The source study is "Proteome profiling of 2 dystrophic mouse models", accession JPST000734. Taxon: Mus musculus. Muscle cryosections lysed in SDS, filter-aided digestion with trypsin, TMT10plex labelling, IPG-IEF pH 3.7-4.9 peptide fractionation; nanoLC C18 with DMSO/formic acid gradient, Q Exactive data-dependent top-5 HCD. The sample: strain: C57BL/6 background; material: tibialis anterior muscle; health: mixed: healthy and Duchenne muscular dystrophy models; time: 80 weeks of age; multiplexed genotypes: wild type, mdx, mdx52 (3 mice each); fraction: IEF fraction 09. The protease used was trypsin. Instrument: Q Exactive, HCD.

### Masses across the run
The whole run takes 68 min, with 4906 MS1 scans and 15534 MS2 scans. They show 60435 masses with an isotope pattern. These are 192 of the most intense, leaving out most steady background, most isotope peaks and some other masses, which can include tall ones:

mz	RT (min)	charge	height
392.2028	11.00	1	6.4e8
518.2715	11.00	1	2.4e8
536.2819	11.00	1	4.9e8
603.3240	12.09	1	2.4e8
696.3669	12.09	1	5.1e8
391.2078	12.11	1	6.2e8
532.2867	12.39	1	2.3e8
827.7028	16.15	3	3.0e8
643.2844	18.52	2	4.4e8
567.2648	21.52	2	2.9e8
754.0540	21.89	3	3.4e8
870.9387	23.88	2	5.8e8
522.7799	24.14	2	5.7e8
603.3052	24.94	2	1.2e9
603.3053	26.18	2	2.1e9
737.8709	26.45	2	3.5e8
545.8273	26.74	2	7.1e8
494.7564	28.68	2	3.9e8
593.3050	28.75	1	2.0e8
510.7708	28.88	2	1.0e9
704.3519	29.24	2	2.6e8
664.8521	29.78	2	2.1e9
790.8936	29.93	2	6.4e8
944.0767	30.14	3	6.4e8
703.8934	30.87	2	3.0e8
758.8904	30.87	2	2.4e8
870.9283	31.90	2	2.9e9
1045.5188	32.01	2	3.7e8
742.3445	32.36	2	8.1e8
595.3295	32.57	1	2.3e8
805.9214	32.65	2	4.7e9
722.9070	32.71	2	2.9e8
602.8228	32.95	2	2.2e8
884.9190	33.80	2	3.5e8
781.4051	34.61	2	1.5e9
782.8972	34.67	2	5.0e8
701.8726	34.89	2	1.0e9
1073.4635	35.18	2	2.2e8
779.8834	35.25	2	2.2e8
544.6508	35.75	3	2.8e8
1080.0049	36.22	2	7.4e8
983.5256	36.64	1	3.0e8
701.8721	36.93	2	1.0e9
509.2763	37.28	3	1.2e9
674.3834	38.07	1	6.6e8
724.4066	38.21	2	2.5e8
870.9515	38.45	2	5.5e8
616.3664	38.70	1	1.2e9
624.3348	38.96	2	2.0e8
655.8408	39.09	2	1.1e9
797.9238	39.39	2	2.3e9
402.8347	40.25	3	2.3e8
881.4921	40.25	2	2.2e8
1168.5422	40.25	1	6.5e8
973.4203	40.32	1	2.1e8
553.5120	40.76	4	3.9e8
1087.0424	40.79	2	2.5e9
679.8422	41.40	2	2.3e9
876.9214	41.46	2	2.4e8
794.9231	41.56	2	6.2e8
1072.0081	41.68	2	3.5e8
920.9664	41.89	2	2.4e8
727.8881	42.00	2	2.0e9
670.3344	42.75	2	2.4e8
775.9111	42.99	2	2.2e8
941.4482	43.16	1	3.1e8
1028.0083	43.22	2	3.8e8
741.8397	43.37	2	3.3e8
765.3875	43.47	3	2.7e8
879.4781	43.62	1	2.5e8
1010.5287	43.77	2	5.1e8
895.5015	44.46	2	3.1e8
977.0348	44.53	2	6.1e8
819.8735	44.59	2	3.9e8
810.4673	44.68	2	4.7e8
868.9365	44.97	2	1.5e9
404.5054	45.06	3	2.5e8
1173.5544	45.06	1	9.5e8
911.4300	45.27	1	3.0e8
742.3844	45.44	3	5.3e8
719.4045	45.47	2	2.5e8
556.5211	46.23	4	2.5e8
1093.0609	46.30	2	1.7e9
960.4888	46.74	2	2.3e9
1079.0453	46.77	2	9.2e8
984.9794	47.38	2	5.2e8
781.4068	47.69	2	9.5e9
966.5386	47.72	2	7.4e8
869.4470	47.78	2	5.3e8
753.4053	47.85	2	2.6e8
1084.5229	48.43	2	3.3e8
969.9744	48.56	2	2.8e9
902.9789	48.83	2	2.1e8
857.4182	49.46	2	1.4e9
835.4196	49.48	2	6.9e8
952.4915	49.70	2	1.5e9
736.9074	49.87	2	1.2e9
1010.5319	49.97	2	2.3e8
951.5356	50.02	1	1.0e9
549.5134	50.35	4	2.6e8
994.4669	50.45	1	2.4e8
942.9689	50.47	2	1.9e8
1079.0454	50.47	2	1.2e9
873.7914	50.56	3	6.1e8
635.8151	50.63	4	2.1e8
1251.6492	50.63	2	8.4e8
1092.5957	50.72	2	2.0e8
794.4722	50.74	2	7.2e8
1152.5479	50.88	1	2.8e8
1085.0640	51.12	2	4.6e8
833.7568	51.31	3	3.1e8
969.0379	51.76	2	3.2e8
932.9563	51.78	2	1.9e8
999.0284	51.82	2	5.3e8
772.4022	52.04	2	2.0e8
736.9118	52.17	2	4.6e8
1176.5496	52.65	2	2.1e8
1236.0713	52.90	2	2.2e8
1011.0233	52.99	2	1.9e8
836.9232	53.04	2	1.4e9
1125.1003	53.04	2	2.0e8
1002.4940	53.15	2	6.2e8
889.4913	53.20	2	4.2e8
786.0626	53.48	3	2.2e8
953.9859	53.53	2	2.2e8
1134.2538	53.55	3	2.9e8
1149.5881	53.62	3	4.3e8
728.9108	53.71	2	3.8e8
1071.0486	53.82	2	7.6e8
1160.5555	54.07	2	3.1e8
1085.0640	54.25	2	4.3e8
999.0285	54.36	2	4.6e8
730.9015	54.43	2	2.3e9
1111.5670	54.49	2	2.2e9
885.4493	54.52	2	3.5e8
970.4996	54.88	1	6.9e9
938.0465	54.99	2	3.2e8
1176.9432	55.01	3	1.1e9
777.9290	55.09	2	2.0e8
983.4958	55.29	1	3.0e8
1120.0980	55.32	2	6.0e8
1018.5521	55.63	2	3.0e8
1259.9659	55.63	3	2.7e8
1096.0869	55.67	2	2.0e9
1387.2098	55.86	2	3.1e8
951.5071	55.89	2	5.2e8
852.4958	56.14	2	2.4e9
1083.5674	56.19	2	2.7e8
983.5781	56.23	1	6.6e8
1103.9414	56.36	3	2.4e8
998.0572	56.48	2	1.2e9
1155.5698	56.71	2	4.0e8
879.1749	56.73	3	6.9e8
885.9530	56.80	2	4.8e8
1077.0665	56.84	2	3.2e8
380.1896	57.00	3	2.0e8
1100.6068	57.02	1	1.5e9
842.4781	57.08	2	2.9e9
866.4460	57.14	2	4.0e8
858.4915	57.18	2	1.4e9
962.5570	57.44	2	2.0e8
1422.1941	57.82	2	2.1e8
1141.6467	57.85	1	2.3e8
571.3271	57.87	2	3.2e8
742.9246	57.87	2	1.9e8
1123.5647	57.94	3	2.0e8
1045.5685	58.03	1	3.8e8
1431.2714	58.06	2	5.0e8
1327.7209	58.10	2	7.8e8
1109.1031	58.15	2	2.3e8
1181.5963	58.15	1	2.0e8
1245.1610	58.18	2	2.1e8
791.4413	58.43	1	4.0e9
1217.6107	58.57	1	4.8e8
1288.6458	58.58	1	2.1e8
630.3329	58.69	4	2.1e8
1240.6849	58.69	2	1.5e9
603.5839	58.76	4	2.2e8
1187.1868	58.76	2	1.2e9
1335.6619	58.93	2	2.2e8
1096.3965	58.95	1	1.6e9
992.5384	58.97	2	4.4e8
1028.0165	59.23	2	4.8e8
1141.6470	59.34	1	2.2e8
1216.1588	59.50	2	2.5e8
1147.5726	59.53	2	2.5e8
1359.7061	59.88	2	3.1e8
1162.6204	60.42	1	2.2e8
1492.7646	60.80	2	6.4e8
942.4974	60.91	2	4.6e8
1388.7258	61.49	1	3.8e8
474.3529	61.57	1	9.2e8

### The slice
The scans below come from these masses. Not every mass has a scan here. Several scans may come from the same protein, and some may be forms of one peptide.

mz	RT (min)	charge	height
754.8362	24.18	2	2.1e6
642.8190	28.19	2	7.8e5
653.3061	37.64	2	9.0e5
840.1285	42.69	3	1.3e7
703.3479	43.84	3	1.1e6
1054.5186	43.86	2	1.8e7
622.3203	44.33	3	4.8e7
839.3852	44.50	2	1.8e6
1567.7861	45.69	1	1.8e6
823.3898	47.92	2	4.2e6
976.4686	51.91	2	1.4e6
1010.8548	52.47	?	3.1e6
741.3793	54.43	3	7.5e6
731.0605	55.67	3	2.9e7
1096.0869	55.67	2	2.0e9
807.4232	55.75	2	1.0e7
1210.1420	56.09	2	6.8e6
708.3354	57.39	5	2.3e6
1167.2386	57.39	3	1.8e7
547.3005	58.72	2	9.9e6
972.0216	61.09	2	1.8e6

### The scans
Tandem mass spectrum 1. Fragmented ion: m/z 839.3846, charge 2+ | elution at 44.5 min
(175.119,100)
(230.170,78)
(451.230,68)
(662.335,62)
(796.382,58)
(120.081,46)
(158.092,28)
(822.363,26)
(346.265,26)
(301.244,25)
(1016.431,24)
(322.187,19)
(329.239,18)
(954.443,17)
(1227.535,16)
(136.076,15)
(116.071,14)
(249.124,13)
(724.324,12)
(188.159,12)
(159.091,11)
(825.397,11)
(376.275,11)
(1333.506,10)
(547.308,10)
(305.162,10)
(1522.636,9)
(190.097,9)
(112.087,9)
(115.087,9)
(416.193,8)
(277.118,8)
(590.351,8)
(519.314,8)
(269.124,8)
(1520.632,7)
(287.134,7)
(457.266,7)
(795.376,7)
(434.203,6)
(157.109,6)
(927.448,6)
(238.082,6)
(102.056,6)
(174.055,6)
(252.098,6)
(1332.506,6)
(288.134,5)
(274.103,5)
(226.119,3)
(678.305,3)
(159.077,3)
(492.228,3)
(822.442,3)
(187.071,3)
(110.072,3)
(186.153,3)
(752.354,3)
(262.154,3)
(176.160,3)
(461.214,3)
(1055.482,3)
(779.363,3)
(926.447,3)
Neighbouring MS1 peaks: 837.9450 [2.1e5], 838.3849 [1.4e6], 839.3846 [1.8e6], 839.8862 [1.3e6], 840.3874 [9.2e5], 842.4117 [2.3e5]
Possible peptides:
- (tmt)-VW(diox)DYETGDFER (prob. 0.90)
Protein: Platelet-activating factor acetylhydrolase IB subunit beta (Pafah1b1, P63005)
Annotated peaks:
175.119  y1
451.230  y3
724.324  y6
1016.431  y8
329.239  b1
547.308  b2
662.335  b3
825.397  b4
954.443  b5
1055.482  b6
1227.535  b8
157.109  y1-18
158.092  y1-17
287.134  y2-17
434.203  y3-17
1332.506  y10-17
301.244  a1
519.314  a2
926.447  a5
159.077  internal-TG
249.124  internal-FE-28
274.103  internal-TGD
277.118  internal-FE
102.056  immonium E
112.087  immonium R-17
120.081  immonium F
136.076  immonium Y
159.091  immonium W
230.170  intact tag

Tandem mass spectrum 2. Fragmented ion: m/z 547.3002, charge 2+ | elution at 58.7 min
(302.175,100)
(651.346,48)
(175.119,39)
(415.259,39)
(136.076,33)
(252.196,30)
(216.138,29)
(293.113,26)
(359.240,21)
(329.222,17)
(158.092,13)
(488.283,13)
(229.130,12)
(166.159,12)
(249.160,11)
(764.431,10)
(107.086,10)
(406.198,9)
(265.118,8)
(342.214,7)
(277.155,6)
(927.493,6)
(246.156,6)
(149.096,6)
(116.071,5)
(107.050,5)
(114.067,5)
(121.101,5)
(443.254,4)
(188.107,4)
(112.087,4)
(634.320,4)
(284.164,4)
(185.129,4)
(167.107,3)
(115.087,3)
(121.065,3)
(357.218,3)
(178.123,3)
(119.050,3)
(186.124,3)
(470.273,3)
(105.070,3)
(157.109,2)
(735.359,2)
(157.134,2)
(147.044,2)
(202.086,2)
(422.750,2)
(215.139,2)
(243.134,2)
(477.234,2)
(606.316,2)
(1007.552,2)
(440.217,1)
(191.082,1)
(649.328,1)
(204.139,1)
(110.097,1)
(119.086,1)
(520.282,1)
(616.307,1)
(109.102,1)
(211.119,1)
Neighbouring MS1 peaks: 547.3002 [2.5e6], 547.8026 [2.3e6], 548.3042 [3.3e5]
Possible peptides:
- (tmt)-QTM(ox)ELAR (prob. 0.95)
Protein: Ubiquilin-4 (Ubqln4, Q99NB8)
Annotated peaks:
175.119  y1
246.156  y2
359.240  y3
488.283  y4
606.316  b3
735.359  b4
157.109  y1-18
158.092  y1-17
229.130  y2-17
342.214  y3-17
470.273  y4-18
112.087  immonium R-17

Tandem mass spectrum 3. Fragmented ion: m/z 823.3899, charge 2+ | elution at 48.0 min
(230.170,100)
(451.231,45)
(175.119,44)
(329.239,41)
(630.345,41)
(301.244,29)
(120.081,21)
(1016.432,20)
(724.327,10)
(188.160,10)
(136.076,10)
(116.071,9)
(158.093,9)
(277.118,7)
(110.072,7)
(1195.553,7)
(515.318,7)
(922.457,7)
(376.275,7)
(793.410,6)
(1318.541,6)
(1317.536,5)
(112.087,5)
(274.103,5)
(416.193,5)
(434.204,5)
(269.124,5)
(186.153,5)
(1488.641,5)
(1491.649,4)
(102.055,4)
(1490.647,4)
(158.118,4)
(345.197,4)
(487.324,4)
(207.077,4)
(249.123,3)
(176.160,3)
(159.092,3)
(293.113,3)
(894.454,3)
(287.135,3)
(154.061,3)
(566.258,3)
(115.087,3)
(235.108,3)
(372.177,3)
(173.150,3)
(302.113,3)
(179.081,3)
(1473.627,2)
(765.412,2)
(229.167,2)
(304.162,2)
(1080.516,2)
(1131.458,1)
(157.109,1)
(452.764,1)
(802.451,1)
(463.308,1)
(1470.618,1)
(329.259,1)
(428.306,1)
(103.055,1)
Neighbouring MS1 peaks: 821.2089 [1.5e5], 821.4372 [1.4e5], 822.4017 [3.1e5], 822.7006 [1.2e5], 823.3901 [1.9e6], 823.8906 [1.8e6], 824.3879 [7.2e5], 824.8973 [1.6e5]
Compared with scan 1, this peptide measures about 31.99 Da lighter. Recurring here: scan 1's b1, y1, y3, y6 and y8. Moved by the same mass: that scan's b2 to 515.318, b3 to 630.345, b4 to 793.410, b5 to 922.457, b8 to 1195.553.
Possible peptides:
- (tmt)-VWDYETGDFER (prob. 0.99)
Protein: Platelet-activating factor acetylhydrolase IB subunit beta (Pafah1b1, P63005)
Annotated peaks:
175.119  y1
304.162  y2
451.231  y3
566.258  y4
724.327  y6
1016.432  y8
1131.458  y9
1317.536  y10
329.239  b1
515.318  b2
630.345  b3
793.410  b4
922.457  b5
1080.516  b7
1195.553  b8
157.109  y1-18
158.093  y1-17
287.135  y2-17
434.204  y3-17
301.244  a1
487.324  a2
765.412  a4
894.454  a5
249.123  internal-FE-28
274.103  internal-TGD
277.118  internal-FE
293.113  internal-YE
302.113  internal-WD
102.055  immonium E
112.087  immonium R-17
120.081  immonium F
136.076  immonium Y
159.092  immonium W
230.170  intact tag
1318.541  y10 isotope

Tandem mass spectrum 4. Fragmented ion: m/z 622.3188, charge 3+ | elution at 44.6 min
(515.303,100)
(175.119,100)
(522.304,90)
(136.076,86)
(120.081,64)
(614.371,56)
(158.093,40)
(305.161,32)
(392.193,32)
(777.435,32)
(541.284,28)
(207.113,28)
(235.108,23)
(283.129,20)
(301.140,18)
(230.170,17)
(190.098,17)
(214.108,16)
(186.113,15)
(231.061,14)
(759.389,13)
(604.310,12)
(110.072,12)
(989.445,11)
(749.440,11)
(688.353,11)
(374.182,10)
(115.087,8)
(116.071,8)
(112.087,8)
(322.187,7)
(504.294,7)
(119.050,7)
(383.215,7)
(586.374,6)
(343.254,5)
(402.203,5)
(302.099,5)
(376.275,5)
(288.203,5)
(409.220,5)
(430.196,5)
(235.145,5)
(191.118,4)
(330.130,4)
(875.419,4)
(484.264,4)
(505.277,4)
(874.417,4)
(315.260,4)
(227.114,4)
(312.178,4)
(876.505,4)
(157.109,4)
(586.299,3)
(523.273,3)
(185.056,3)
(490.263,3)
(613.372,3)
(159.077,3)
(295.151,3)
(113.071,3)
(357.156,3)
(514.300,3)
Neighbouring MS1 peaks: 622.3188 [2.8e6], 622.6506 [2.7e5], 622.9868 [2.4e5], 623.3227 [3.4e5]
Possible peptides: unidentified

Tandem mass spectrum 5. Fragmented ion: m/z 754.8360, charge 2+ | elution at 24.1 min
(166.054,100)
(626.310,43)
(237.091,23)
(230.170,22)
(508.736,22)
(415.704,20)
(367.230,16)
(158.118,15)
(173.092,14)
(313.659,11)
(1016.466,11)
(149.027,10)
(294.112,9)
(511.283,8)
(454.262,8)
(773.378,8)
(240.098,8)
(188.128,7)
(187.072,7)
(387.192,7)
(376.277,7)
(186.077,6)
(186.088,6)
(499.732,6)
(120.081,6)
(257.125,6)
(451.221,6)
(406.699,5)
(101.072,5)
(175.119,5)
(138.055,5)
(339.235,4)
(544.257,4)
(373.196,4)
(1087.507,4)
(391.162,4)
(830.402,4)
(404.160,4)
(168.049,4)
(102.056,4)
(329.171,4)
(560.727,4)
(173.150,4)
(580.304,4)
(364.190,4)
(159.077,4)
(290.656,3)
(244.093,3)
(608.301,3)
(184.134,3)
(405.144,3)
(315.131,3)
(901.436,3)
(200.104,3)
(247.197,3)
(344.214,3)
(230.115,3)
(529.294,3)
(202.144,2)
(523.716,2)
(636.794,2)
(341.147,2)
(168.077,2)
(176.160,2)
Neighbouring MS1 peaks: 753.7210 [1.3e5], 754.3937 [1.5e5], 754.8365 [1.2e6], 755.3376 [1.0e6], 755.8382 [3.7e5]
Possible peptides:
- (tmt)-HSGDFGADAQGAM(ox) (prob. 0.99)
Protein: Myoglobin (Mb, P04247)
Annotated peaks:
166.054  y1
237.091  y2
294.112  y3
367.230  b1
454.262  b2
511.283  b3
626.310  b4
773.378  b5
830.402  b6
415.704  b6(2+)
901.436  b7
451.221  b7(2+)
1016.466  b8
508.736  b8(2+)
1087.507  b9
544.257  b9(2+)
636.794  b11(2+)
102.056  y1-64
173.092  y2-64
230.115  y3-64
404.160  y4-18
405.144  y4-17
608.301  b4-18
406.699  b6-18(2+)
499.732  b8-18(2+)
339.235  a1
159.077  internal-AD-28
186.088  internal-QG
187.072  internal-AD
200.104  internal-AQ
244.093  internal-GAD
257.125  internal-AQG
315.131  internal-DAQ
391.162  internal-DFGA
101.072  immonium Q
120.081  immonium F
230.170  intact tag

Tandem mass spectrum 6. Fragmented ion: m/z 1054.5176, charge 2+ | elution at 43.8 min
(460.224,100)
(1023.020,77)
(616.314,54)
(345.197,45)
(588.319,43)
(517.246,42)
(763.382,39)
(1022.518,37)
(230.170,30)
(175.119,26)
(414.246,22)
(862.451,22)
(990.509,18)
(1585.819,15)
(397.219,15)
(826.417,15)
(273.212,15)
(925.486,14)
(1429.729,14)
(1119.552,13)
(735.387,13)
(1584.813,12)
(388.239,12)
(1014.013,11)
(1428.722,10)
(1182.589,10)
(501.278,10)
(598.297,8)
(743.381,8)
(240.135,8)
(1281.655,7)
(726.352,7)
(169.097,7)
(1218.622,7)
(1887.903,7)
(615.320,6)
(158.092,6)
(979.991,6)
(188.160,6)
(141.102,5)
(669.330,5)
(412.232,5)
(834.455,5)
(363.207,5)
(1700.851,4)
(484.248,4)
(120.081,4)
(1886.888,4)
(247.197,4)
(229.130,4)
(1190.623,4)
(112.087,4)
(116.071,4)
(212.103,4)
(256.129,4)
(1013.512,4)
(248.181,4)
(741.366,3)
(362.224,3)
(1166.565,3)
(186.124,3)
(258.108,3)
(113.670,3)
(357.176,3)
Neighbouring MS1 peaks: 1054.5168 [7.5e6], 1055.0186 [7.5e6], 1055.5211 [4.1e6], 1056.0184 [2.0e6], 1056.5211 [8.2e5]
Possible peptides:
- (tmt)-DDGVFVQEVM(ox)QNSPAAR (prob. 0.99)
Protein: AHNAK nucleoprotein (Ahnak, E9Q616)
Annotated peaks:
175.119  y1
414.246  y4
501.278  y5
615.320  y6
743.381  y7
345.197  b1
460.224  b2
517.246  b3
616.314  b4
763.382  b5
862.451  b6
990.509  b7
1119.552  b8
1218.622  b9
158.092  y1-17
229.130  y2-17
397.219  y4-17
484.248  y5-17
726.352  y7-17
826.417  y8-64
925.486  y9-64
1182.589  y11-64
1281.655  y12-64
1428.722  y13-64
1584.813  y15-64
598.297  b4-18
588.319  a4
735.387  a5
834.455  a6
1190.623  a9
1022.518  p-64(2+)
141.102  internal-PA-28
169.097  internal-PA
240.135  internal-PAA
256.129  internal-SPA
258.108  internal-QE
357.176  internal-VQE
112.087  immonium R-17
120.081  immonium F
230.170  intact tag
1023.020  p-64(2+) isotope
1429.729  y13-64 isotope
1585.819  y15-64 isotope

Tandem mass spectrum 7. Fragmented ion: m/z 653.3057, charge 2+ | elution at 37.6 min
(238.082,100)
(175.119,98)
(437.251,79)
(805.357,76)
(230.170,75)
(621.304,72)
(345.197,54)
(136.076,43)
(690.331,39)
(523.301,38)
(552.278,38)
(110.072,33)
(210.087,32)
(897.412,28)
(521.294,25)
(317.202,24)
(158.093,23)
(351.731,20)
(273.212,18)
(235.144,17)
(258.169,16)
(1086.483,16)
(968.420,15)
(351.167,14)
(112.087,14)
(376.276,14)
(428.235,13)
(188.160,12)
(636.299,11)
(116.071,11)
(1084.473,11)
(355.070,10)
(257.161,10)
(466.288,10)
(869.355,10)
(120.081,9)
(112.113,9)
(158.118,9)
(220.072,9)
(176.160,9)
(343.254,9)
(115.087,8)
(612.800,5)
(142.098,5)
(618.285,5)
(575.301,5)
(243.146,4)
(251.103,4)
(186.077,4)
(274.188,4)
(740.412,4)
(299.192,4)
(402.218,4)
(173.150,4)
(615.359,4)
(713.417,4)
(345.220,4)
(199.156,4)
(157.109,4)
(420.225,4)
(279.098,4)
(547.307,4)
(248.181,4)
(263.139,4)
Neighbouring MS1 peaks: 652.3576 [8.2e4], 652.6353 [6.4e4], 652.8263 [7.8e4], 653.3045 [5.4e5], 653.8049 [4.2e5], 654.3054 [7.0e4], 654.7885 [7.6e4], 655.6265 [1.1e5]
Possible peptides:
- (tmt)-DM(ox)FDDYVR (prob. 0.99)
Protein: Carbohydrate-responsive element-binding protein (Mlxipl, Q99MZ3)
Annotated peaks:
175.119  y1
274.188  y2
437.251  y3
552.278  y4
345.197  b1
869.355  b5
157.109  y1-18
158.093  y1-17
257.161  y2-17
420.225  y3-17
897.412  y7-64
428.235  b2-64
575.301  b3-64
690.331  b4-64
805.357  b5-64
968.420  b6-64
317.202  a1
621.304  p-64(2+)
112.087  immonium R-17
120.081  immonium F
136.076  immonium Y
230.170  intact tag

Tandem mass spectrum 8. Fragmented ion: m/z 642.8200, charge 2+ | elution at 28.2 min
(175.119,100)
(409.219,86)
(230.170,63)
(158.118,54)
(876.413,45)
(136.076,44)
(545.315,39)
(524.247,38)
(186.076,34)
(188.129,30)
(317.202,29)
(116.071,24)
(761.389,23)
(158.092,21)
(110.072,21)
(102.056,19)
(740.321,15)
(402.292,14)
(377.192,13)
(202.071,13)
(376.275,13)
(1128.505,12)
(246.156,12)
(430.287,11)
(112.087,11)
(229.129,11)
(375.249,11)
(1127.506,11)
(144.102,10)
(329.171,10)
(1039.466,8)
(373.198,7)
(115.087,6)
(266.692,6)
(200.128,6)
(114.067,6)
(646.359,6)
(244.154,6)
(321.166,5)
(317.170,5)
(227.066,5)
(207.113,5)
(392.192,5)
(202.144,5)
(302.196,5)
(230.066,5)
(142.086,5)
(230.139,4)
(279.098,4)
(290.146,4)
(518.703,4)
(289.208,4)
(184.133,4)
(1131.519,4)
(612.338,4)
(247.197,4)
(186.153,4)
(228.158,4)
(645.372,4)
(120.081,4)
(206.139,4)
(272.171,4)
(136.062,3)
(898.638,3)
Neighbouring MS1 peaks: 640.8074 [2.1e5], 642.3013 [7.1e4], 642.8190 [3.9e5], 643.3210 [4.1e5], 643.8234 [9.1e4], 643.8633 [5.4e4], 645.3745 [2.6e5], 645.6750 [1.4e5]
Possible peptides:
- (tmt)-SIDTDDYAR (prob. 0.99)
Protein: E3 ubiquitin-protein ligase HERC2 (Herc2, Q4U2R1)
Annotated peaks:
175.119  y1
246.156  y2
409.219  y3
524.247  y4
740.321  y6
317.202  b1
430.287  b2
545.315  b3
646.359  b4
761.389  b5
876.413  b6
158.092  y1-17
229.129  y2-17
392.192  y3-17
289.208  a1
402.292  a2
279.098  internal-DY
112.087  immonium R-17
136.076  immonium Y
230.170  intact tag

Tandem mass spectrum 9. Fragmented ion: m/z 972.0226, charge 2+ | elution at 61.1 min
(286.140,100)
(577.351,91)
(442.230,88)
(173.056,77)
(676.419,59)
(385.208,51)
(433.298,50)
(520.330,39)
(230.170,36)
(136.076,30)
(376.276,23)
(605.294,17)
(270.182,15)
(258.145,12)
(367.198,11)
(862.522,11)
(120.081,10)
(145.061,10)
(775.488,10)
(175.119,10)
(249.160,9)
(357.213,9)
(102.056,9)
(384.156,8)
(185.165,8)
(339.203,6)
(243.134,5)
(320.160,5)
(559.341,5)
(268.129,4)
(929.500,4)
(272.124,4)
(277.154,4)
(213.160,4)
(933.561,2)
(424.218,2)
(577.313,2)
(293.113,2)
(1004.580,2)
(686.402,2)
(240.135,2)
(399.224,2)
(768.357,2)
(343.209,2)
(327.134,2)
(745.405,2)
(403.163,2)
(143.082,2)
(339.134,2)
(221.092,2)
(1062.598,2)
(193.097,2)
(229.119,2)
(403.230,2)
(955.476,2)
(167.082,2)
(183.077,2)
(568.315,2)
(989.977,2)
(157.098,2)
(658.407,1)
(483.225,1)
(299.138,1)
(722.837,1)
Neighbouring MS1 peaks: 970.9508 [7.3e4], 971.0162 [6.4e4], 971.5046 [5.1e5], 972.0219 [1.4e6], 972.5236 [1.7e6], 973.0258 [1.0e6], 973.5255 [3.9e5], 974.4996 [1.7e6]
Possible peptides: unidentified

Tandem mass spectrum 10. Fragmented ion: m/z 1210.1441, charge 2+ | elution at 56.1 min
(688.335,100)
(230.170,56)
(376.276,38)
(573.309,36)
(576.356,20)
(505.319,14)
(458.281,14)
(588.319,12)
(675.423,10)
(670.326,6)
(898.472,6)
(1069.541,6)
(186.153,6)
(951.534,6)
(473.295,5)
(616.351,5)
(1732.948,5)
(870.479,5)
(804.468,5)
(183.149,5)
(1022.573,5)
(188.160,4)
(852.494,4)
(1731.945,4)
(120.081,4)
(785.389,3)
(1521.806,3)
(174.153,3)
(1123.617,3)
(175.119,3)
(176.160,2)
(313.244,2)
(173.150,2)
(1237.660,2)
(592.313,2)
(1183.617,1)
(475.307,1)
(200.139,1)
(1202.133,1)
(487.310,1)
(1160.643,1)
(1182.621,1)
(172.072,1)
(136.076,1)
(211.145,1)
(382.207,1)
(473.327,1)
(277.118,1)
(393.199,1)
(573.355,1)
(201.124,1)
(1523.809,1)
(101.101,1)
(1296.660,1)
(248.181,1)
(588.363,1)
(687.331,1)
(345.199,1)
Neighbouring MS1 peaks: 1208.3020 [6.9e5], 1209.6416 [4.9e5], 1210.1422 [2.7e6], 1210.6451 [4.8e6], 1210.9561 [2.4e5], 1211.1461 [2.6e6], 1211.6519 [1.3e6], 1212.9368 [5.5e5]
Possible peptides:
- (tmt)-K(succ)DDPIGNLNTAFEVAEK(tmt) (prob. 0.90)
Protein: Alpha-actinin-3 (Actn3, O88990)
Annotated peaks:
376.276  y1
505.319  y2
576.356  y3
675.423  y4
804.468  y5
951.534  y6
1022.573  y7
1123.617  y8
1237.660  y9
1521.806  y12
1731.945  y14
458.281  b1
573.309  b2
688.335  b3
785.389  b4
898.472  b5
1069.541  b7
1182.621  b8
1296.660  b9
487.310  y2-18
670.326  b3-18
870.479  a5
172.072  internal-GN
183.149  internal-PI-28
211.145  internal-PI
277.118  internal-FE
382.207  internal-PIGN
120.081  immonium F
230.170  intact tag
1183.617  b8 isotope
1732.948  y14 isotope

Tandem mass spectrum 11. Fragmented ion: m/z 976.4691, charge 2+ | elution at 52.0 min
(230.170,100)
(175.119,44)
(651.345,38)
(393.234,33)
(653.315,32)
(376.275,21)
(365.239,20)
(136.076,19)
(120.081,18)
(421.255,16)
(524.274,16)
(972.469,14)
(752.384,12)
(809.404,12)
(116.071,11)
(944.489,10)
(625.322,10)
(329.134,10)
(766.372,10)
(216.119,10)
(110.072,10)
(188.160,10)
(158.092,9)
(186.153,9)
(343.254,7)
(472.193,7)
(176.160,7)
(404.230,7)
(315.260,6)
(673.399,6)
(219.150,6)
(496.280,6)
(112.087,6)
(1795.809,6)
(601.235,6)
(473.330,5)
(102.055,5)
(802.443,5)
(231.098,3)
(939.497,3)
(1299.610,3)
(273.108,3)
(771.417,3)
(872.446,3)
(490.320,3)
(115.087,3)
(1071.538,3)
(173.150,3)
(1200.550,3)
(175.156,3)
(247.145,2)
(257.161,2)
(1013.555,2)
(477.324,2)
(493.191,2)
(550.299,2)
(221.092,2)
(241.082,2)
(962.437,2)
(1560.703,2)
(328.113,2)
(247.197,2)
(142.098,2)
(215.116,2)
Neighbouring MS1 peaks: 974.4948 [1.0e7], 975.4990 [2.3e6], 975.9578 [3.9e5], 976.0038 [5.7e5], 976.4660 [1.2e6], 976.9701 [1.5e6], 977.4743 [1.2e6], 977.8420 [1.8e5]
Possible peptides:
- (tmt)-YMEVGYVDDTEFVR (prob. 0.99)
Protein: H-2 class I histocompatibility antigen, K-B alpha chain (H2-K1, P01901)
Annotated peaks:
175.119  y1
421.255  y3
550.299  y4
651.345  y5
766.372  y6
1200.550  y10
1299.610  y11
393.234  b1
524.274  b2
653.315  b3
752.384  b4
809.404  b5
972.469  b6
1071.538  b7
158.092  y1-17
257.161  y2-17
404.230  y3-17
365.239  a1
496.280  a2
625.322  a3
219.150  internal-FV-28
221.092  internal-GY
231.098  internal-TE
247.145  internal-FV
493.191  internal-YVDD
102.055  immonium E
112.087  immonium R-17
120.081  immonium F
136.076  immonium Y
230.170  intact tag

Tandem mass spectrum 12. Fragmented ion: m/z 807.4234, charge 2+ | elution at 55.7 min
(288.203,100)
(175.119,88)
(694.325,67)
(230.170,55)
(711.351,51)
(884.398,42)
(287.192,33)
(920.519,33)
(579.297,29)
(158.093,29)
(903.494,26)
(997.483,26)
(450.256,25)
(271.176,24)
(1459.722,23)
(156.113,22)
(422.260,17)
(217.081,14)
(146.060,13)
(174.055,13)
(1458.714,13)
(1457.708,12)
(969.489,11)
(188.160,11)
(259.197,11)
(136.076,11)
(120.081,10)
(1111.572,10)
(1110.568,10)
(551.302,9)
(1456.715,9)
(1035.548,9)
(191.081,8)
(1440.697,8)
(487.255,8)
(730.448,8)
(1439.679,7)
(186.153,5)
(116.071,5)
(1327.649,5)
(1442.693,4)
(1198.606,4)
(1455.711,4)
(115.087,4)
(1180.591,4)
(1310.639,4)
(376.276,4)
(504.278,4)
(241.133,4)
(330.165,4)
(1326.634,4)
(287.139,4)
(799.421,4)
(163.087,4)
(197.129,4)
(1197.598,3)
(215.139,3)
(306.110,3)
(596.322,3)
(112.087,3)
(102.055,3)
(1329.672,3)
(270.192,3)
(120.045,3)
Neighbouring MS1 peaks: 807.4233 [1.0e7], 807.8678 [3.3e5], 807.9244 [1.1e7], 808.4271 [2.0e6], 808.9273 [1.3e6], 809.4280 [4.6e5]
Possible peptides:
- (tmt)-GYEDW(kyn)LLSEIR (prob. 0.90)
Protein: Alpha-actinin-3 (Actn3, O88990)
Annotated peaks:
175.119  y1
288.203  y2
504.278  y4
730.448  y6
920.519  y7
1035.548  y8
1327.649  y10
287.192  b1
450.256  b2
579.297  b3
694.325  b4
884.398  b5
997.483  b6
1110.568  b7
1197.598  b8
1326.634  b9
158.093  y1-17
270.192  y2-18
271.176  y2-17
487.255  y4-17
903.494  y7-17
259.197  a1
422.260  a2
551.302  a3
969.489  a6
217.081  internal-SE
306.110  internal-DW(kyn)
330.165  internal-LSE
102.055  immonium E
112.087  immonium R-17
136.076  immonium Y
230.170  intact tag
1111.572  b7 isotope
1198.606  b8 isotope

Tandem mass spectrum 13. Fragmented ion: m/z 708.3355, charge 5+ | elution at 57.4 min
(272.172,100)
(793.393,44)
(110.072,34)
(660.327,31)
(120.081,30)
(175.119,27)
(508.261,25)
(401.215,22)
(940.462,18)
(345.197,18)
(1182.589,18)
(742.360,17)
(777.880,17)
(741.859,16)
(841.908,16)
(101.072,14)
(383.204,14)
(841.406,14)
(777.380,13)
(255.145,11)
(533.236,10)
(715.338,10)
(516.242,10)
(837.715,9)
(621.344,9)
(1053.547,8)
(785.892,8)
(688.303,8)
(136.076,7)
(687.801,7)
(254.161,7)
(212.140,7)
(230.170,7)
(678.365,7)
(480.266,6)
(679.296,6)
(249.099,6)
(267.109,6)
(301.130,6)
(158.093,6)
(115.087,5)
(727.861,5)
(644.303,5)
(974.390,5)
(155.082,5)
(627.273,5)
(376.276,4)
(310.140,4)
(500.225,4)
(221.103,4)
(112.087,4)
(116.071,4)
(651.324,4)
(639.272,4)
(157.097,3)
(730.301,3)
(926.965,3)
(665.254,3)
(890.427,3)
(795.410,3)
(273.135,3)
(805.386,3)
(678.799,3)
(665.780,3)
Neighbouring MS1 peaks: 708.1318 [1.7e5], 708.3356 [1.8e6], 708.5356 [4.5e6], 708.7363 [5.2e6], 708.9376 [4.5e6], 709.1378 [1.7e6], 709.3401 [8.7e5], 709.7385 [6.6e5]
Possible peptides:
- (tmt)-DYLGDFIEHYAQLGPSQPPDLAQAQDEPR + a calcium ion in place of two protons (+37.947 Da) (site open) (prob. 0.90)
Protein: Transcriptional activator protein Pur-alpha (Pura, P42669)
Annotated peaks:
175.119  y1
272.172  y2
401.215  y3
516.242  y4
644.303  y5
715.338  y6
639.272  y11(2+)
687.801  y12(2+)
345.197  b1
508.261  b2
621.344  b3
678.365  b4
793.393  b5
940.462  b6
1053.547  b7
1182.589  b8
660.327  b9(2+)
741.859  b10(2+)
777.380  b11(2+)
841.406  b12(2+)
158.093  y1-17
254.161  y2-18
255.145  y2-17
383.204  y3-18
627.273  y5-17
678.799  y12-18(2+)
651.324  b9-18(2+)
480.266  a2
155.082  internal-GP
249.099  internal-EH-18
267.109  internal-EH
273.135  internal-HY-28
301.130  internal-HY
500.225  internal-HYAQ
101.072  immonium Q
110.072  immonium H
112.087  immonium R-17
120.081  immonium F
136.076  immonium Y
230.170  intact tag
688.303  y12(2+) isotope
742.360  b10(2+) isotope
777.880  b11(2+) isotope
841.908  b12(2+) isotope

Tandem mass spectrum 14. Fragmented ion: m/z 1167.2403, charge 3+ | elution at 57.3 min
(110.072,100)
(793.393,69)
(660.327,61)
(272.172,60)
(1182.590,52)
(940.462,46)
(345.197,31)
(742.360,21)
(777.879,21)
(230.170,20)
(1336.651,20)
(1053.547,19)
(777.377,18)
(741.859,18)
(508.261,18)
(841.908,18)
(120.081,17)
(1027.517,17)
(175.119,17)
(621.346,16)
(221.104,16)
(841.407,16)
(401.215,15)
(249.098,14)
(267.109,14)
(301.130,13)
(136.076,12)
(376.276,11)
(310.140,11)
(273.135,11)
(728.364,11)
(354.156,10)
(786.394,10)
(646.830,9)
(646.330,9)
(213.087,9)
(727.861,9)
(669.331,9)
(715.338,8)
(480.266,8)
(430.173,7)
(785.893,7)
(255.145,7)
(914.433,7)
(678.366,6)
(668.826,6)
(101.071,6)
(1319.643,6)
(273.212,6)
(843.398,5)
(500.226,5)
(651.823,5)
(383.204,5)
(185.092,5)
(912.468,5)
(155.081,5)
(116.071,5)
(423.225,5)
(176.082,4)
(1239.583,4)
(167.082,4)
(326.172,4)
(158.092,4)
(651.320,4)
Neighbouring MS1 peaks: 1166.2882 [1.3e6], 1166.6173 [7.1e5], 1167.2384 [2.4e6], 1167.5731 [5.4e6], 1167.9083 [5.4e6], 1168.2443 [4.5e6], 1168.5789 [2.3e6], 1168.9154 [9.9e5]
Against scan 13, this peptide measures about 37.94 Da lighter. Shared peaks include that scan's b9(2+), b10(2+), b11(2+), b12(2+), y1, y2, y3 and y6. Shifted by that mass, divided by the ion's charge: that scan's y12(2+) to 668.826.
Possible peptides:
- (tmt)-DYLGDFIEHYAQLGPSQPPDLAQAQDEPR (prob. 0.99)
Protein: Transcriptional activator protein Pur-alpha (Pura, P42669)
Annotated peaks:
175.119  y1
272.172  y2
401.215  y3
715.338  y6
843.398  y7
914.433  y8
1027.517  y9
1336.651  y12
668.826  y12(2+)
345.197  b1
508.261  b2
621.346  b3
678.366  b4
793.393  b5
940.462  b6
1053.547  b7
1182.590  b8
1319.643  b9
660.327  b9(2+)
741.859  b10(2+)
777.377  b11(2+)
841.407  b12(2+)
158.092  y1-17
255.145  y2-17
383.204  y3-18
651.320  b9-18(2+)
480.266  a2
912.468  a6
155.081  internal-GP
167.082  internal-PS-18
185.092  internal-PS
213.087  internal-PD
249.098  internal-EH-18
267.109  internal-EH
273.135  internal-HY-28
301.130  internal-HY
310.140  internal-PPD
326.172  internal-PDL
423.225  internal-PPDL
430.173  internal-EHY
500.226  internal-HYAQ
101.071  immonium Q
110.072  immonium H
120.081  immonium F
136.076  immonium Y
230.170  intact tag
651.823  b9-18(2+) isotope
669.331  y12(2+) isotope
742.360  b10(2+) isotope
777.879  b11(2+) isotope
841.908  b12(2+) isotope

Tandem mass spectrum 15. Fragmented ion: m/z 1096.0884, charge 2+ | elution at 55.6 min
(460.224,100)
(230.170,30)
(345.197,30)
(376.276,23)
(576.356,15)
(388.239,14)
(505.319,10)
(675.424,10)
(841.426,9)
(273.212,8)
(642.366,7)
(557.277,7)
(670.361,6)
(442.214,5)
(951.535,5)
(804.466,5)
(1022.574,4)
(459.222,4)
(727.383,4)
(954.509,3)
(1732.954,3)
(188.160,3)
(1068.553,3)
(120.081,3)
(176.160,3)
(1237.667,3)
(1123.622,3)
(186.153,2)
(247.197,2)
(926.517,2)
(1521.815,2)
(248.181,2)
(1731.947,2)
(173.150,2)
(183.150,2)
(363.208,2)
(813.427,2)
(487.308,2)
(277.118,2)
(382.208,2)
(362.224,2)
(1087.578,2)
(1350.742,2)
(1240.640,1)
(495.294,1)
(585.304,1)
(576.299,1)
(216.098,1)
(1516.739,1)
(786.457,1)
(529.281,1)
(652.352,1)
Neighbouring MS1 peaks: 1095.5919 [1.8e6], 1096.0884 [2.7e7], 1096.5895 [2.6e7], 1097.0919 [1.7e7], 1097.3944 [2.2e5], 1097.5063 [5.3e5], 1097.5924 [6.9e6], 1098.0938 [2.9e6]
Compared with scan 10, this peptide measures about 228.11 Da lighter. Shared peaks include that scan's y4, y5, y6, y7, y8, y9, y12 and y14. Shifted by that mass: that scan's b2 to 345.197 (b1 here), b3 to 460.224 (b2 here), b4 to 557.277 (b3 here), b5 to 670.361 (b4 here), b7 to 841.426 (b6 here).
Possible peptides:
- (tmt)-DDPIGNLNTAFEVAEK(tmt) (prob. 0.99)
Protein: Alpha-actinin-3 (Actn3, O88990)
Annotated peaks:
376.276  y1
505.319  y2
576.356  y3
675.424  y4
804.466  y5
951.535  y6
1022.574  y7
1123.622  y8
1237.667  y9
1350.742  y10
1521.815  y12
1731.947  y14
345.197  b1
460.224  b2
557.277  b3
670.361  b4
727.383  b5
841.426  b6
954.509  b7
1068.553  b8
1240.640  b10
1516.739  b12
487.308  y2-18
786.457  y5-18
442.214  b2-18
652.352  b4-18
529.281  a3
642.366  a4
813.427  a6
926.517  a7
1087.578  p-17(2+)
216.098  internal-NT
277.118  internal-FE
382.208  internal-PIGN
495.294  internal-PIGNL
120.081  immonium F
230.170  intact tag
1732.954  y14 isotope

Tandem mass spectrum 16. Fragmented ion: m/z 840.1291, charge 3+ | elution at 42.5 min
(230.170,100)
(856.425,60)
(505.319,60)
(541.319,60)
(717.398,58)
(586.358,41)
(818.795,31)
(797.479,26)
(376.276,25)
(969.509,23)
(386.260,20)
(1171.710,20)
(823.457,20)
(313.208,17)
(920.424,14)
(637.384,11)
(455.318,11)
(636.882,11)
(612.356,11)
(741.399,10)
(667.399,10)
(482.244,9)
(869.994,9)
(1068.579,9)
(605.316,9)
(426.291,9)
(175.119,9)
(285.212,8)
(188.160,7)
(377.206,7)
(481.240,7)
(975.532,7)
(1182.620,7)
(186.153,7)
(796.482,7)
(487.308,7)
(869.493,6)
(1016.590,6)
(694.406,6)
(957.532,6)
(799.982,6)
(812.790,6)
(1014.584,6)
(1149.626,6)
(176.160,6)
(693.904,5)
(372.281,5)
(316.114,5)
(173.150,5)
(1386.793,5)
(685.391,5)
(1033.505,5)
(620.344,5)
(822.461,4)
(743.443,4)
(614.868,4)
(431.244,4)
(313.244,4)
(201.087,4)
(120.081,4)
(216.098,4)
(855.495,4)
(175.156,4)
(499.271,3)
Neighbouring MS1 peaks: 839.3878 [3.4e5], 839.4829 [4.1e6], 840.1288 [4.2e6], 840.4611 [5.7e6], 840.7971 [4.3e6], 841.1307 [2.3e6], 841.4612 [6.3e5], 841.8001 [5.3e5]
Possible peptides:
- (tmt)-M(ox)LDAEDIVNTPK(tmt)PDEK(tmt) (prob. 0.99)
Protein: Alpha-actinin-3 (Actn3, O88990)
Annotated peaks:
376.276  y1
505.319  y2
620.344  y3
717.398  y4
1171.710  y6
586.358  y6(2+)
636.882  y7(2+)
1386.793  y8
693.904  y8(2+)
743.443  y9(2+)
799.982  y10(2+)
957.532  y13(2+)
377.206  b1
605.316  b3
920.424  b6
1033.505  b7
487.308  y2-18
685.391  y8-17(2+)
426.291  b2-64
541.319  b3-64
612.356  b4-64
741.399  b5-64
856.425  b6-64
969.509  b7-64
1068.579  b8-64
1182.620  b9-64
818.795  p-64(3+)
316.114  internal-DAE
667.399  internal-PK(tmt)PD
230.170  intact tag
637.384  y7(2+) isotope
694.406  y8(2+) isotope

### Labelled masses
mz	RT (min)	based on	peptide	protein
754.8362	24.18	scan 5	(tmt)-HSGDFGADAQGAM(ox)	Mb
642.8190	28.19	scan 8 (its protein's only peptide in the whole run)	(tmt)-SIDTDDYAR	Herc2 (rests on one peptide)
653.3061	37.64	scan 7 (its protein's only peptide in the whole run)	(tmt)-DM(ox)FDDYVR	Mlxipl (rests on one peptide)
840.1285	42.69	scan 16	(tmt)-M(ox)LDAEDIVNTPK(tmt)PDEK(tmt)	Actn3
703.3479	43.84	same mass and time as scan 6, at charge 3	(tmt)-DDGVFVQEVM(ox)QNSPAAR	Ahnak
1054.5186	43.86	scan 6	(tmt)-DDGVFVQEVM(ox)QNSPAAR	Ahnak
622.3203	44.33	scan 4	unassigned	-
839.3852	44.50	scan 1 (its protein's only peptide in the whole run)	(tmt)-VW(diox)DYETGDFER	Pafah1b1 (rests on one peptide)
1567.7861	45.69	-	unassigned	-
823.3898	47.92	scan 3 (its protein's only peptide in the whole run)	(tmt)-VWDYETGDFER	Pafah1b1 (rests on one peptide)
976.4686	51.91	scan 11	(tmt)-YMEVGYVDDTEFVR	H2-K1
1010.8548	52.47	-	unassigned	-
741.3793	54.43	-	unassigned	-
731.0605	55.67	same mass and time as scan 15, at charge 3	(tmt)-DDPIGNLNTAFEVAEK(tmt)	Actn3
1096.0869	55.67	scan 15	(tmt)-DDPIGNLNTAFEVAEK(tmt)	Actn3
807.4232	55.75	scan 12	(tmt)-GYEDW(kyn)LLSEIR	Actn3
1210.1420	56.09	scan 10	(tmt)-K(succ)DDPIGNLNTAFEVAEK(tmt)	Actn3
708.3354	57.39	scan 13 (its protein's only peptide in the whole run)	(tmt)-DYLGDFIEHYAQLGPSQPPDLAQAQDEPR with a calcium ion in place of two protons (+37.947 Da) (unlocalised)	Pura (rests on one peptide)
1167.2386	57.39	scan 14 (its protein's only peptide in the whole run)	(tmt)-DYLGDFIEHYAQLGPSQPPDLAQAQDEPR	Pura (rests on one peptide)
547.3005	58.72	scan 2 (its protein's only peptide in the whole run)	(tmt)-QTM(ox)ELAR	Ubqln4 (rests on one peptide)
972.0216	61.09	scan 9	unassigned	-

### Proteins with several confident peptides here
- Scans 10, 12, 15 and 16: 4 peptides of Alpha-actinin-3 (Actn3, O88990). These scans cover residues 211-227, 234-249 and 390-400 of its 900 residues.